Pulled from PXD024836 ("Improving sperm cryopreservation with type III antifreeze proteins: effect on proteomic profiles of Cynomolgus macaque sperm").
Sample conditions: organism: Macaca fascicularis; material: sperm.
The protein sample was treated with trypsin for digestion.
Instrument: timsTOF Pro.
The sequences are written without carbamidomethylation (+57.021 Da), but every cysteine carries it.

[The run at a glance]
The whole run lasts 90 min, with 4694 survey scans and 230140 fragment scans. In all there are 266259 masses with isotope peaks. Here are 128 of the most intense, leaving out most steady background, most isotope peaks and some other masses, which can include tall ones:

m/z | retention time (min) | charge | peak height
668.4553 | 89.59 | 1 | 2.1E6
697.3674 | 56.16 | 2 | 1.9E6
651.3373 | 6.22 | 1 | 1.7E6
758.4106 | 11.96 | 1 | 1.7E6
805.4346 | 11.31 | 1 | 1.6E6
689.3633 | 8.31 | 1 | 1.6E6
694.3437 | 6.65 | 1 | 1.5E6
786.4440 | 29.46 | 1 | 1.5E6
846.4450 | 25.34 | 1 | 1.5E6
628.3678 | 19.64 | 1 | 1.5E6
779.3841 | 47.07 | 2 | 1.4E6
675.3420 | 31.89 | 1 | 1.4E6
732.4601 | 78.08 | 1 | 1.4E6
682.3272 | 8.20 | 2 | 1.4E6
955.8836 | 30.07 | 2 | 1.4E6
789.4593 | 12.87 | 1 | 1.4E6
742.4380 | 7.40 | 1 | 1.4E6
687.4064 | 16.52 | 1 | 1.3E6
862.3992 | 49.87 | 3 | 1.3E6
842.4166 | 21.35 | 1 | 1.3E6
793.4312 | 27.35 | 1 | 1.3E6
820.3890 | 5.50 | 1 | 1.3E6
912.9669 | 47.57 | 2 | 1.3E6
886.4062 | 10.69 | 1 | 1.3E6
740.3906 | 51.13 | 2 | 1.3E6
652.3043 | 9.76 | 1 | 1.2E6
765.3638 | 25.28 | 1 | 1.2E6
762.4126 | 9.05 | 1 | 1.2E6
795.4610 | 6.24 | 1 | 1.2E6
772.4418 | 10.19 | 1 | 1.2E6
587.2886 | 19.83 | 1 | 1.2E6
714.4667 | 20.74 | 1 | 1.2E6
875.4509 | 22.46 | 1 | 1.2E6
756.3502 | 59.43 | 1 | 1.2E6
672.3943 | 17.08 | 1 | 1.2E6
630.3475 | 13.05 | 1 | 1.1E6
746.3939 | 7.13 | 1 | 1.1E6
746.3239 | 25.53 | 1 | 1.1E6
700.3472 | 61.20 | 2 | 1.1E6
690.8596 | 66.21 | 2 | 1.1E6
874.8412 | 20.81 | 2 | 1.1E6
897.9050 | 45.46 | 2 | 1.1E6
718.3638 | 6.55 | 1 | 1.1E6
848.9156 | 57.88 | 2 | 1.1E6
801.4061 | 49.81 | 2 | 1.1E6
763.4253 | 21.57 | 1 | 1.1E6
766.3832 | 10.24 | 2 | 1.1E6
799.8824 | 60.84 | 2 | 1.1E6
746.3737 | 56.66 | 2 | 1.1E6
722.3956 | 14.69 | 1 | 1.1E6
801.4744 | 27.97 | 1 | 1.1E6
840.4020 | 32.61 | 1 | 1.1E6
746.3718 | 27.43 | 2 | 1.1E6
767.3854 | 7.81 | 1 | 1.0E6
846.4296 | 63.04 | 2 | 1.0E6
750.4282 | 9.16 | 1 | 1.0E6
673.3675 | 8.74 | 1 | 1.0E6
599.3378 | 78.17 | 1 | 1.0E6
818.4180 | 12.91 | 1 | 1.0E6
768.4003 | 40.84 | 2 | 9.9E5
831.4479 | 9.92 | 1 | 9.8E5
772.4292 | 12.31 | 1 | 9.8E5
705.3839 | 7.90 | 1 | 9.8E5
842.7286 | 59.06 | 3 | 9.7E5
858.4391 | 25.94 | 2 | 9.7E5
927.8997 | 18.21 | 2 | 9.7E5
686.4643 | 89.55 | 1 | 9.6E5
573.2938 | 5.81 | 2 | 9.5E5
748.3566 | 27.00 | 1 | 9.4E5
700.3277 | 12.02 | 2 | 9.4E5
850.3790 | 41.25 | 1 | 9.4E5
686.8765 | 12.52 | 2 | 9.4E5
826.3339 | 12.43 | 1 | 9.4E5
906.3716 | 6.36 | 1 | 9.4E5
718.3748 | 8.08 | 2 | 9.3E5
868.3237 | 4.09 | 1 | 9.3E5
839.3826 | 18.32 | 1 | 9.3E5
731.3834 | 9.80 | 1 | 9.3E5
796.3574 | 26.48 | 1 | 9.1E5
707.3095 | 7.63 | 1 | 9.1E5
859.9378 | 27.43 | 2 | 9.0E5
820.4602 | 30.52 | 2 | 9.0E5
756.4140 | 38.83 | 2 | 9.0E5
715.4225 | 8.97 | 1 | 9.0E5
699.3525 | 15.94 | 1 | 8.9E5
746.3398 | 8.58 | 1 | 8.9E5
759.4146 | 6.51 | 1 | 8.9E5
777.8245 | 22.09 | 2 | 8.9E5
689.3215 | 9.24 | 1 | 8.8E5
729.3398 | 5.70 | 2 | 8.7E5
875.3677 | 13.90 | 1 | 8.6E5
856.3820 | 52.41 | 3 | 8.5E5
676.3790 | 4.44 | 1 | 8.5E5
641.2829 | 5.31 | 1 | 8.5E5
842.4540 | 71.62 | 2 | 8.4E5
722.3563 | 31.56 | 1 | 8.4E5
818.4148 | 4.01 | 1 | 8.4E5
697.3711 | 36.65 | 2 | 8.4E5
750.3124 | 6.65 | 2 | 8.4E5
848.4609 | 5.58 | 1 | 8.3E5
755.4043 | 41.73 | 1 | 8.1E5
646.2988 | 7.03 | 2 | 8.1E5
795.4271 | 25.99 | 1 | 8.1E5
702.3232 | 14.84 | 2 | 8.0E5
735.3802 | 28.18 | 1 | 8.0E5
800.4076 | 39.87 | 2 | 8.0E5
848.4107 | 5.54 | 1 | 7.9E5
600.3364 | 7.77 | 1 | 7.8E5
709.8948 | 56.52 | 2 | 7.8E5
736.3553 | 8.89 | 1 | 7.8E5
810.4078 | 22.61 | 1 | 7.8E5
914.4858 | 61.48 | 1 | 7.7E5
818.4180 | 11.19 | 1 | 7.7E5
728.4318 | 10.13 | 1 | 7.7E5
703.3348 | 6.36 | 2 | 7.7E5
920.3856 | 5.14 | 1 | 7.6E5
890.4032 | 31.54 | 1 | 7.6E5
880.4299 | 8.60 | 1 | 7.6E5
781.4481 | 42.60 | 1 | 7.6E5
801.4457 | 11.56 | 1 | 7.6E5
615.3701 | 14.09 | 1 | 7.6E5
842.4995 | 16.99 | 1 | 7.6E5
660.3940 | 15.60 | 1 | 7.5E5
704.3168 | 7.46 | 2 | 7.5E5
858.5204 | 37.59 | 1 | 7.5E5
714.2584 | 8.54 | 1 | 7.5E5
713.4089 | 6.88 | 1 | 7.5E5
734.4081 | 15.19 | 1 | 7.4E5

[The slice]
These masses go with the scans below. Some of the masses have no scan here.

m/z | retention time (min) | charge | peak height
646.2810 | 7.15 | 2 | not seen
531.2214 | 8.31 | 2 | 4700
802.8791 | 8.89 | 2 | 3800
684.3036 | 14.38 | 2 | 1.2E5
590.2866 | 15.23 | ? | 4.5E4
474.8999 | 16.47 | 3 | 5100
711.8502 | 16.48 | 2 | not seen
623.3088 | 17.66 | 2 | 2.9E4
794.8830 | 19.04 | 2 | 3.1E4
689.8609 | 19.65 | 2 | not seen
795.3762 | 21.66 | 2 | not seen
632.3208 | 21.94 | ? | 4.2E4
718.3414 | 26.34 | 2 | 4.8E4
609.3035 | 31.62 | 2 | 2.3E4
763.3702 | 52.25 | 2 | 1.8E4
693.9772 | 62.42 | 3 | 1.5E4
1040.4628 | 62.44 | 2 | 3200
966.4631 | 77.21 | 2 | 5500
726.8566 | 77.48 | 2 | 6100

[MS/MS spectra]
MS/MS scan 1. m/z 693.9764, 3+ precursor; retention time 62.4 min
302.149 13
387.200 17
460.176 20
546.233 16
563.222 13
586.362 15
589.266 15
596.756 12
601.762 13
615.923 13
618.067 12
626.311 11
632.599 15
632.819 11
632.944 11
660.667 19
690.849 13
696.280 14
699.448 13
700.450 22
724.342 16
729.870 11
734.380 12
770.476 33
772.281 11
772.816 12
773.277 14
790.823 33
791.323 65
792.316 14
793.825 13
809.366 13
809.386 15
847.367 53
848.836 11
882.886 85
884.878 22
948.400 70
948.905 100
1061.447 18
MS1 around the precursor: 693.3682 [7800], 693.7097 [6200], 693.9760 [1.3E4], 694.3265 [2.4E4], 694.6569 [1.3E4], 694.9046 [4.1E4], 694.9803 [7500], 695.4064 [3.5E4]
Identified fragments:
| m/z | ion |
|---|---|
| 948.905 | y15^2+ M+1 |
| 882.886 | y14^2+ |
| 948.400 | y15^2+ |
| 847.367 | y13^2+ |
| 790.823 | y12^2+ |
| 1061.447 | y8 |
| 387.200 | b4 |
| 809.386 | y6 |
| 596.756 | y9^2+ |
Proposed peptide: ALMALCDLMHDPECIYK
Certainty: 0.90

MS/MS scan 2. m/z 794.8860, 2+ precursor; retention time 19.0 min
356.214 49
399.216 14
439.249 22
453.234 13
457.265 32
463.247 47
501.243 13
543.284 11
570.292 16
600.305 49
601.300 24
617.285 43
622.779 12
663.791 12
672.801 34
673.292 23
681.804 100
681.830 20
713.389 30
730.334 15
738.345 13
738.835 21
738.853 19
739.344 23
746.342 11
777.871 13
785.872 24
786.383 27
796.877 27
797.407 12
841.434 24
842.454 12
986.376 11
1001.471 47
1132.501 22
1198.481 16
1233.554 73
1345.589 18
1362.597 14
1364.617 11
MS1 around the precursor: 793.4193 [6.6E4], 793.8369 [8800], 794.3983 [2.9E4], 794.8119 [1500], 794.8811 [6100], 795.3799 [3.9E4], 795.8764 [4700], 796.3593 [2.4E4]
Identified fragments:
| m/z | ion |
|---|---|
| 681.804 | y11^2+ |
| 1233.554 | y10 |
| 600.305 | y5 |
| 356.214 | b3 |
| 1001.471 | y8 |
| 463.247 | y4 |
| 617.285 | y10^2+ |
| 672.801 | y11-H2O^2+ |
| 457.265 | b4 |
| 713.389 | y6 |
| 786.383 | precursor-NH3^2+ |
| 841.434 | y7 |
| 785.872 | precursor-H2O^2+ |
| 673.292 | y11-NH3^2+ |
| 439.249 | b4-H2O |
| 1132.501 | y9 |
| 738.853 | y12^2+ M+1 |
| 1345.589 | y11-NH3 |
| 570.292 | b5-H2O |
| 1362.597 | y11 |
| 738.345 | y12^2+ |
| 501.243 | y8^2+ |
Proposed peptide: LLETMCQLHNTTK
Certainty: 0.99

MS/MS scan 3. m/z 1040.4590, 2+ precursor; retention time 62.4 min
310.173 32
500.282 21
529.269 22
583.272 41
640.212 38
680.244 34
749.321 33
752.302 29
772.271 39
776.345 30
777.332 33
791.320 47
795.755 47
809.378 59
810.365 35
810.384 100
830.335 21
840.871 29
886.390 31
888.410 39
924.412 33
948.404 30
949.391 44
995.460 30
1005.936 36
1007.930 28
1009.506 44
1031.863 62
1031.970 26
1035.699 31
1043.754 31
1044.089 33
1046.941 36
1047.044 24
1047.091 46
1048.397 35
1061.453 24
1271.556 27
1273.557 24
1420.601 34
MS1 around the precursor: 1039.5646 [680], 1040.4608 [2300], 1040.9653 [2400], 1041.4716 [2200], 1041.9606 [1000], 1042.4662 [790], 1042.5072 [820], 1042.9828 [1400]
The same neutral mass as scan 1, at another charge and at about the same time. Recurring here: scan 1's y6, y8 and y15^2+.
Identified fragments:
| m/z | ion |
|---|---|
| 809.378 | y6 |
| 888.410 | b8 |
| 1420.601 | y11 |
| 749.321 | b13^2+ |
| 924.412 | y7 |
| 310.173 | y2 |
| 948.404 | y15^2+ |
| 1271.556 | b11 |
| 1031.970 | precursor-NH3^2+ |
| 1061.453 | y8 |
| 500.282 | b5 |
Proposed peptide: ALMALCDLMHDPECIYK
Certainty: 0.99

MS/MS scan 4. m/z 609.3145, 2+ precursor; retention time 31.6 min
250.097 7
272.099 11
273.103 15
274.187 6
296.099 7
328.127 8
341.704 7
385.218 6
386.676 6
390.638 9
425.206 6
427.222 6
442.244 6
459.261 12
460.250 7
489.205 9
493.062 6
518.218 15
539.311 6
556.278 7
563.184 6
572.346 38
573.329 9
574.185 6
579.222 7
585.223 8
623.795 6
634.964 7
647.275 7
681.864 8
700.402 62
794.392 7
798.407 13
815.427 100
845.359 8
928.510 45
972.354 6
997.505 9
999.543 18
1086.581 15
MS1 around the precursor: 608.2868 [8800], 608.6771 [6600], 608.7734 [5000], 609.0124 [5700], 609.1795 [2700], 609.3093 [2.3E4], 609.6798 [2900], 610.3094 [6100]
Identified fragments:
| m/z | ion |
|---|---|
| 815.427 | y7 |
| 700.402 | y6 |
| 928.510 | y8 |
| 572.346 | y5 |
| 999.543 | y9 |
| 518.218 | b5 |
| 1086.581 | y10 |
| 798.407 | y7-NH3 |
| 459.261 | y4 |
| 272.099 | b3-H2O |
| 274.187 | y2 |
| 385.218 | y3-NH3 |
| 427.222 | internal QIGQ |
Proposed peptide: MSALDQIGQVR
Certainty: 0.99

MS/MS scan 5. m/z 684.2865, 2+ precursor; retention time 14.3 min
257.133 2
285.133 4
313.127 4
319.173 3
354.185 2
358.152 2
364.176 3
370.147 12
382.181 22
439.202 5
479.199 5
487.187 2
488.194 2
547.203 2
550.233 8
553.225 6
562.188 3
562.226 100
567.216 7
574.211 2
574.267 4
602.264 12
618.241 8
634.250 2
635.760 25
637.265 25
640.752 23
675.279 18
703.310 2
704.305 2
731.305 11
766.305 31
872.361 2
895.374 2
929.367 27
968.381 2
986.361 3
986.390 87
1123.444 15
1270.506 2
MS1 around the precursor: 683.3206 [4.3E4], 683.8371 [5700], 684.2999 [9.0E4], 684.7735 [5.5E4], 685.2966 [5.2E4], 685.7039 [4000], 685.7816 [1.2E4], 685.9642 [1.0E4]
Identified fragments:
| m/z | ion |
|---|---|
| 562.226 | y10^2+ |
| 986.390 | y9 |
| 766.305 | y7 |
| 929.367 | y8 |
| 637.265 | y6 |
| 635.760 | y11^2+ |
| 382.181 | b3 |
| 675.279 | precursor-H2O^2+ |
| 1123.444 | y10 |
| 602.264 | b5 |
| 731.305 | b6 |
| 550.233 | y5 |
| 553.225 | y10-H2O^2+ |
| 479.199 | y4 |
| 439.202 | b4 |
| 285.133 | internal FH |
| 574.267 | a5 |
| 364.176 | b3-H2O |
| 354.185 | a3 |
| 968.381 | y9-H2O |
| 1270.506 | y11 |
| 487.187 | internal HGYE |
| 703.310 | a6 |
Proposed peptide: PFHGYESACSGR
Certainty: 0.99

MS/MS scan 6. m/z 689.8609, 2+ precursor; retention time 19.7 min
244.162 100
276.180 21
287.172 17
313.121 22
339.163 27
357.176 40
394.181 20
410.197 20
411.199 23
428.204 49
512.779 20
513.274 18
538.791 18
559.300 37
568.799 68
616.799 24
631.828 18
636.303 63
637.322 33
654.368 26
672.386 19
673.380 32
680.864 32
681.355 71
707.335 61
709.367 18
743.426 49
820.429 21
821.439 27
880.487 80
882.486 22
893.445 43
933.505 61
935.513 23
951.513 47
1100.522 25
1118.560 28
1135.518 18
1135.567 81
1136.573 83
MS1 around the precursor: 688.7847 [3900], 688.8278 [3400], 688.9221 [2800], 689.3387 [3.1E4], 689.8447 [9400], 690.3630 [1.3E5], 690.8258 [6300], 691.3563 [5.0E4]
Identified fragments:
| m/z | ion |
|---|---|
| 244.162 | y2 |
| 1136.573 | y11 |
| 1135.567 | b11 |
| 880.487 | y8 |
| 681.355 | precursor-NH3^2+ |
| 568.799 | y11^2+ |
| 636.303 | b6 |
| 707.335 | b7 |
| 933.505 | b9 |
| 428.204 | b4 |
| 743.426 | y7 |
| 951.513 | y9 |
| 357.176 | b3 |
| 559.300 | y5 |
| 680.864 | precursor-H2O^2+ |
| 1118.560 | b11-NH3 |
| 339.163 | b3-H2O |
| 654.368 | y6-H2O |
| 616.799 | b12^2+ |
| 820.429 | b8 |
| 410.197 | b4-H2O |
| 394.181 | internal NAAH |
| 672.386 | y6 |
Proposed peptide: EINAAHAILSDPK
Certainty: 0.99

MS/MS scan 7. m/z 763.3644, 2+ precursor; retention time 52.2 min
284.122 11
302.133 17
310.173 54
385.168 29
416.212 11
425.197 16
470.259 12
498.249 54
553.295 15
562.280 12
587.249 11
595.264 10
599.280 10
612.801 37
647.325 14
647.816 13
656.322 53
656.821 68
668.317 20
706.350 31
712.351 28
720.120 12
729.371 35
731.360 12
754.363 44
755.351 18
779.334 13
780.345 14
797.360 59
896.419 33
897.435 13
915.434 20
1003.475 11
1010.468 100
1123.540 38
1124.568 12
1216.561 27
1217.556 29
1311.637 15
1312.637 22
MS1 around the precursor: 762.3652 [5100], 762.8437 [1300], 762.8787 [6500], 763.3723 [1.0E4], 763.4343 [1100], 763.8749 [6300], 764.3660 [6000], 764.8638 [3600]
Identified fragments:
| m/z | ion |
|---|---|
| 1010.468 | y8 |
| 656.821 | y11^2+ M+1 |
| 797.360 | y6 |
| 310.173 | y2 |
| 498.249 | b5-H2O |
| 656.322 | y11^2+ |
| 754.363 | precursor-H2O^2+ |
| 1123.540 | y9 |
| 612.801 | y10^2+ |
| 729.371 | b7 |
| 896.419 | y7 |
| 1217.556 | b11 M+1 |
| 385.168 | b4-H2O |
| 712.351 | b7-NH3 |
| 1216.561 | b11 |
| 1312.637 | y11 M+1 |
| 668.317 | y5 |
| 302.133 | b3 |
| 425.197 | y3 |
| 553.295 | y4 |
| 1311.637 | y11 |
| 647.325 | y11-H2O^2+ |
| 780.345 | y6-NH3 |
| 779.334 | y6-H2O |
| 647.816 | y11-NH3^2+ |
| 562.280 | y9^2+ |
| 284.122 | b3-H2O |
| 416.212 | internal STLN |
Proposed peptide: DVSTLNVEDKDYK
Certainty: 0.99

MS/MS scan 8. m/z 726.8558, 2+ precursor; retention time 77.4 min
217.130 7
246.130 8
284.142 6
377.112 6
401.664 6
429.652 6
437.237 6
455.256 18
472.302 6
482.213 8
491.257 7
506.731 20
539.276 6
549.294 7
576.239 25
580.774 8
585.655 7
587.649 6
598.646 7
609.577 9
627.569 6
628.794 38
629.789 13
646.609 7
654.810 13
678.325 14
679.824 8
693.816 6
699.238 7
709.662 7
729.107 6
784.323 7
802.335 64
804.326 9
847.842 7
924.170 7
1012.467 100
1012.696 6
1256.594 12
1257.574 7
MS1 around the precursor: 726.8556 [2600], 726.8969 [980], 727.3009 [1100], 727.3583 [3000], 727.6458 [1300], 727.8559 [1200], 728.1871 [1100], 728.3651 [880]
Identified fragments:
| m/z | ion |
|---|---|
| 1012.467 | y9 |
| 802.335 | y7 |
| 628.794 | y11^2+ |
| 576.239 | y5 |
| 506.731 | y9^2+ |
| 678.325 | y12^2+ |
| 1256.594 | y11 |
| 784.323 | y7-H2O |
| 401.664 | y7^2+ |
| 437.237 | internal PIPE |
Proposed peptide: PVPFPIPEPDGCK
Certainty: 0.90

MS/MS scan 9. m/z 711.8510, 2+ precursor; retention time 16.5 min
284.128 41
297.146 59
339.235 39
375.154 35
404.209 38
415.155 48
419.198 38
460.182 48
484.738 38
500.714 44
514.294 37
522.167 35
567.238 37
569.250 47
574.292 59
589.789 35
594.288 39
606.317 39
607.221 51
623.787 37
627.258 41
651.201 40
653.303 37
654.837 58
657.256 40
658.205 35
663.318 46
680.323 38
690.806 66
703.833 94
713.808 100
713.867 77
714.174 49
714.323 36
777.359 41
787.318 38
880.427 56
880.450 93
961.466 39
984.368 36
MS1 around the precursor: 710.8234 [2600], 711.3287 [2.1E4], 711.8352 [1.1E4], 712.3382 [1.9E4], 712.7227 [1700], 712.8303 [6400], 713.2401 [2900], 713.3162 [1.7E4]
Identified fragments:
| m/z | ion |
|---|---|
| 880.450 | y7 |
| 574.292 | b10^2+ |
| 415.155 | b4 |
| 663.318 | y11^2+ |
| 777.359 | b7 |
| 284.128 | b3 |
| 404.209 | y3 |
Proposed peptide: PDAMKPHEIQEK
Certainty: 0.95

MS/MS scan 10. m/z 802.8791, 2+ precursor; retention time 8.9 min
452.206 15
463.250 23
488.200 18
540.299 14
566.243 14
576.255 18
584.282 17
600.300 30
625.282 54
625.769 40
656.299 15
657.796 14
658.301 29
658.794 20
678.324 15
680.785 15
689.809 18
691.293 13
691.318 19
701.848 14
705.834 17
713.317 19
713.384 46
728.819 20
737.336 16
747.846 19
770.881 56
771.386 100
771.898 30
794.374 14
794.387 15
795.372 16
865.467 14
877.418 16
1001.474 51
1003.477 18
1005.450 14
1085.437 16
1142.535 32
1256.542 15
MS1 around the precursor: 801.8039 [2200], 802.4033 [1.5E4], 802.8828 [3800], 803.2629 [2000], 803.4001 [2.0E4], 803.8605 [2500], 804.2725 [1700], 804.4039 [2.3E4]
Compared with scan 2, the neutral mass is about 15.99 Da heavier. Shared peaks include scan 2's y4, y5, y6 and y8. Shifted by that mass, divided by the ion's charge: that scan's y10^2+ to 625.282, y11^2+ to 689.809.
Identified fragments:
| m/z | ion |
|---|---|
| 771.386 | precursor-CH4SO^2+ M+1 |
| 770.881 | precursor-CH4SO^2+ |
| 625.282 | y10^2+ |
| 1001.474 | y8 |
| 713.384 | y6 |
| 1142.535 | b9 |
| 600.300 | y5 |
| 463.250 | y4 |
| 689.809 | y11^2+ |
| 737.336 | y12-H2O^2+ |
| 1256.542 | b10 |
| 680.785 | y11-H2O^2+ |
| 794.374 | precursor-NH3^2+ |
| 566.243 | y9-NH3^2+ |
| 1005.450 | b8 |
| 540.299 | b5-CH4SO |
Proposed peptide: LLETM[Oxidation]CQLHNTTK
Certainty: 0.99

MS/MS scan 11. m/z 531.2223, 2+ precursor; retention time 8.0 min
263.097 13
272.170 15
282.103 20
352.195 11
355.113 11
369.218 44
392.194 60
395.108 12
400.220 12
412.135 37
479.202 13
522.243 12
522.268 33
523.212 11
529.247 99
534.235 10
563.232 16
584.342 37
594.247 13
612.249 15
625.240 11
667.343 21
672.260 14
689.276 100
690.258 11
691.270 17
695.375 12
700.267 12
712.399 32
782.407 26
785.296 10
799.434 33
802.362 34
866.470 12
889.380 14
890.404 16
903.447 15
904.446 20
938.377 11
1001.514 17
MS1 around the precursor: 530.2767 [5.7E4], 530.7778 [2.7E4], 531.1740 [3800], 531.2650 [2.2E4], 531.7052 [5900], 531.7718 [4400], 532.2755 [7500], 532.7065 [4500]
Identified fragments:
| m/z | ion |
|---|---|
| 689.276 | y6 |
| 529.247 | y5 |
| 392.194 | y4 |
| 802.362 | y7 |
| 672.260 | y6-NH3 |
Proposed peptide: DGSICHGGMK
Certainty: 0.75
Could also be: something unlisted (0.25)

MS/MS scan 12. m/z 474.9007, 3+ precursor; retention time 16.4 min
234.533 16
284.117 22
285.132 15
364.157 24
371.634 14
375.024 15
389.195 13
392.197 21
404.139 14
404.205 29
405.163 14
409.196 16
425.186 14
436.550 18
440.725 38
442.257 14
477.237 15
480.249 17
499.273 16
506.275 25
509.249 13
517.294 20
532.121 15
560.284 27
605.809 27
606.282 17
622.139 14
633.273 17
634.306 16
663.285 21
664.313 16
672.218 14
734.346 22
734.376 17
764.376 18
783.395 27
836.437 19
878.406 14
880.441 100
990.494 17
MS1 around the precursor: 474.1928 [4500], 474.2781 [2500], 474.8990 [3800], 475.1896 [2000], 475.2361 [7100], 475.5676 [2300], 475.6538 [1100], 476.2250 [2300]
Identified fragments:
| m/z | ion |
|---|---|
| 880.441 | y7 |
| 440.725 | y7^2+ |
| 404.205 | y3 |
| 605.809 | y10^2+ |
| 783.395 | y6 |
| 364.157 | internal PHE |
| 284.117 | b3 |
| 392.197 | y6^2+ |
| 517.294 | y4 |
| 499.273 | y4-H2O |
| 477.237 | internal PHEI |
Proposed peptide: PDAMKPHEIQEK
Certainty: 0.90

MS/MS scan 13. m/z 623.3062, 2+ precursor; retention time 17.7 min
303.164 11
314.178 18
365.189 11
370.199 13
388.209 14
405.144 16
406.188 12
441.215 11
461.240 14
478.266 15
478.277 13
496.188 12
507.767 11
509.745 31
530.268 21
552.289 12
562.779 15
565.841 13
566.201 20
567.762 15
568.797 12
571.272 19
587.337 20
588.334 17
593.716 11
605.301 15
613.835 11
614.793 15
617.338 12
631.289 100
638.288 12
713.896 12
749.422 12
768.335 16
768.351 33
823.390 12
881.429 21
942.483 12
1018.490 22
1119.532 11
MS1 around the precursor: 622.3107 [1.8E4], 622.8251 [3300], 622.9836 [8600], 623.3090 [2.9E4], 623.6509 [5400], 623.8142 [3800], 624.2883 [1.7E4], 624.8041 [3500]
Identified fragments:
| m/z | ion |
|---|---|
| 631.289 | y5 |
| 768.351 | y6 |
| 509.745 | y8^2+ |
| 1018.490 | y8 |
| 881.429 | y7 |
| 614.793 | precursor-NH3^2+ |
| 461.240 | b4-NH3 |
| 388.209 | internal HLH |
| 478.277 | b4 |
| 441.215 | y7^2+ |
| 365.189 | b3 |
Proposed peptide: NIHLHPEEEK
Certainty: 0.70
Could also be: something unlisted (0.30)

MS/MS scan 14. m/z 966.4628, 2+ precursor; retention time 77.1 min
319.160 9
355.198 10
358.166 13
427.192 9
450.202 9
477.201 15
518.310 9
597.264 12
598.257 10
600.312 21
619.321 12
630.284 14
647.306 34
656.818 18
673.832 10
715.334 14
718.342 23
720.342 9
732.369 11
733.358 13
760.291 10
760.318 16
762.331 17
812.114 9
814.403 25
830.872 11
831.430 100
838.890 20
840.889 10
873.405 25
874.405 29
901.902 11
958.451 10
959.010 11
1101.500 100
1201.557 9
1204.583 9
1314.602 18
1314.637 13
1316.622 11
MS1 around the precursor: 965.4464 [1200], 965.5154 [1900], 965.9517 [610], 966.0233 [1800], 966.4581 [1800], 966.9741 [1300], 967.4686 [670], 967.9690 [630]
Identified fragments:
| m/z | ion |
|---|---|
| 831.430 | b8 |
| 1101.500 | y9 |
| 874.405 | y15^2+ |
| 814.403 | b8-NH3 |
| 873.405 | y7 |
| 600.312 | b6-H2O |
| 838.890 | y14^2+ |
| 760.318 | y6 |
| 715.334 | b7-NH3 |
| 1314.637 | y11 |
| 597.264 | y5 |
| 732.369 | b7 |
| 319.160 | y3 |
| 450.202 | y4 |
Proposed peptide: IAASQFNVPMLYFMGDK
Certainty: 0.99

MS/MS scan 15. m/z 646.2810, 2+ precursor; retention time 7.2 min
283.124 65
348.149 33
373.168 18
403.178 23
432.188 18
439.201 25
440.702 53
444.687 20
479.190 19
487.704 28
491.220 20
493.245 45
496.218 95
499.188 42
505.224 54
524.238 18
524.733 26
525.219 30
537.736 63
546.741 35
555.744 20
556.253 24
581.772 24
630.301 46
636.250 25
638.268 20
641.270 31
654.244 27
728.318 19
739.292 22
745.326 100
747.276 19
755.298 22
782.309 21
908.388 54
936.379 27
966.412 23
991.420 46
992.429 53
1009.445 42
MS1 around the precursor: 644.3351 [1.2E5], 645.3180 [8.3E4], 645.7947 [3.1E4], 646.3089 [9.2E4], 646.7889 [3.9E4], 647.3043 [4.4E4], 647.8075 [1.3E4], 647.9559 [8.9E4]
Identified fragments:
| m/z | ion |
|---|---|
| 745.326 | b6 |
| 496.218 | b8-H2O^2+ |
| 283.124 | y2 |
| 908.388 | b7 |
| 505.224 | b8^2+ |
| 992.429 | b8-H2O M+1 |
| 991.420 | b8-H2O |
| 630.301 | b5 |
| 493.245 | b4 |
| 1009.445 | b8 |
| 546.741 | b9-H2O^2+ |
| 936.379 | y7 |
| 403.178 | internal QHH |
| 555.744 | b9^2+ |
| 373.168 | b6^2+ |
Proposed peptide: NLQHHDYTTY
Certainty: 0.99

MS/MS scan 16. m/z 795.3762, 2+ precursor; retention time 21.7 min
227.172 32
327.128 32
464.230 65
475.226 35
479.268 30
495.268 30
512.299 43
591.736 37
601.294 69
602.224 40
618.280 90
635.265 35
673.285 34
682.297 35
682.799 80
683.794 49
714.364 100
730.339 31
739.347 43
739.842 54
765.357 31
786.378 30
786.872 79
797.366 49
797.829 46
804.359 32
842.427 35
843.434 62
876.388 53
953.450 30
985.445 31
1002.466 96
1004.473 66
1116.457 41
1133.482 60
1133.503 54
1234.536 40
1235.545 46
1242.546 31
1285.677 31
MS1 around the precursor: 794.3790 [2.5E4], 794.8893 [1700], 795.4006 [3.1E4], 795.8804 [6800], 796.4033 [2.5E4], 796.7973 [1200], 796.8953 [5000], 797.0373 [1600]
Against scan 2, this peptide measures about 0.98 Da heavier. Moved by the same mass: that scan's y4 to 464.230, y5 to 601.294, y6 to 714.364, y7 to 842.427, y8 to 1002.466.
Identified fragments:
| m/z | ion |
|---|---|
| 714.364 | y6 |
| 1002.466 | y8 |
| 786.872 | precursor-NH3^2+ |
| 601.294 | y5 |
| 464.230 | y4 |
| 1133.503 | y9 |
| 876.388 | b7 |
| 1235.545 | y10 M+1 |
| 1116.457 | y9-NH3 |
| 1234.536 | y10 |
| 682.297 | y11^2+ |
| 842.427 | y7 |
| 673.285 | y11-H2O^2+ |
| 227.172 | b2 |
| 730.339 | b6-H2O |
| 985.445 | y8-NH3 |
| 786.378 | precursor-H2O^2+ |
Proposed peptide: LLETMCQLHN[Deamidated]TTK
Certainty: 0.90

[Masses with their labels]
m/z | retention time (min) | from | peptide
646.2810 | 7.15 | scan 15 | NLQHHDYTTY
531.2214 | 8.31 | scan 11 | DGSICHGGMK (uncertain)
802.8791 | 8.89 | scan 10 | LLETM[Oxidation]CQLHNTTK
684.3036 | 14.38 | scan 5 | PFHGYESACSGR
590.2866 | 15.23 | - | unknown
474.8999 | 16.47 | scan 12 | PDAMKPHEIQEK
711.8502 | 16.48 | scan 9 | PDAMKPHEIQEK
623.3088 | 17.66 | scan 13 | NIHLHPEEEK (uncertain)
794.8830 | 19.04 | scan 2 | LLETMCQLHNTTK
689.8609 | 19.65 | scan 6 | EINAAHAILSDPK
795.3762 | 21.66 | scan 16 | LLETMCQLHN[Deamidated]TTK
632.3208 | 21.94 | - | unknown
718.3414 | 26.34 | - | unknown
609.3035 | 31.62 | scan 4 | MSALDQIGQVR
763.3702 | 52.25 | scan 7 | DVSTLNVEDKDYK
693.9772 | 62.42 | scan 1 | ALMALCDLMHDPECIYK
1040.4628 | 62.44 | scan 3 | ALMALCDLMHDPECIYK
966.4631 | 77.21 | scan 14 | IAASQFNVPMLYFMGDK
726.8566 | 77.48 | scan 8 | PVPFPIPEPDGCK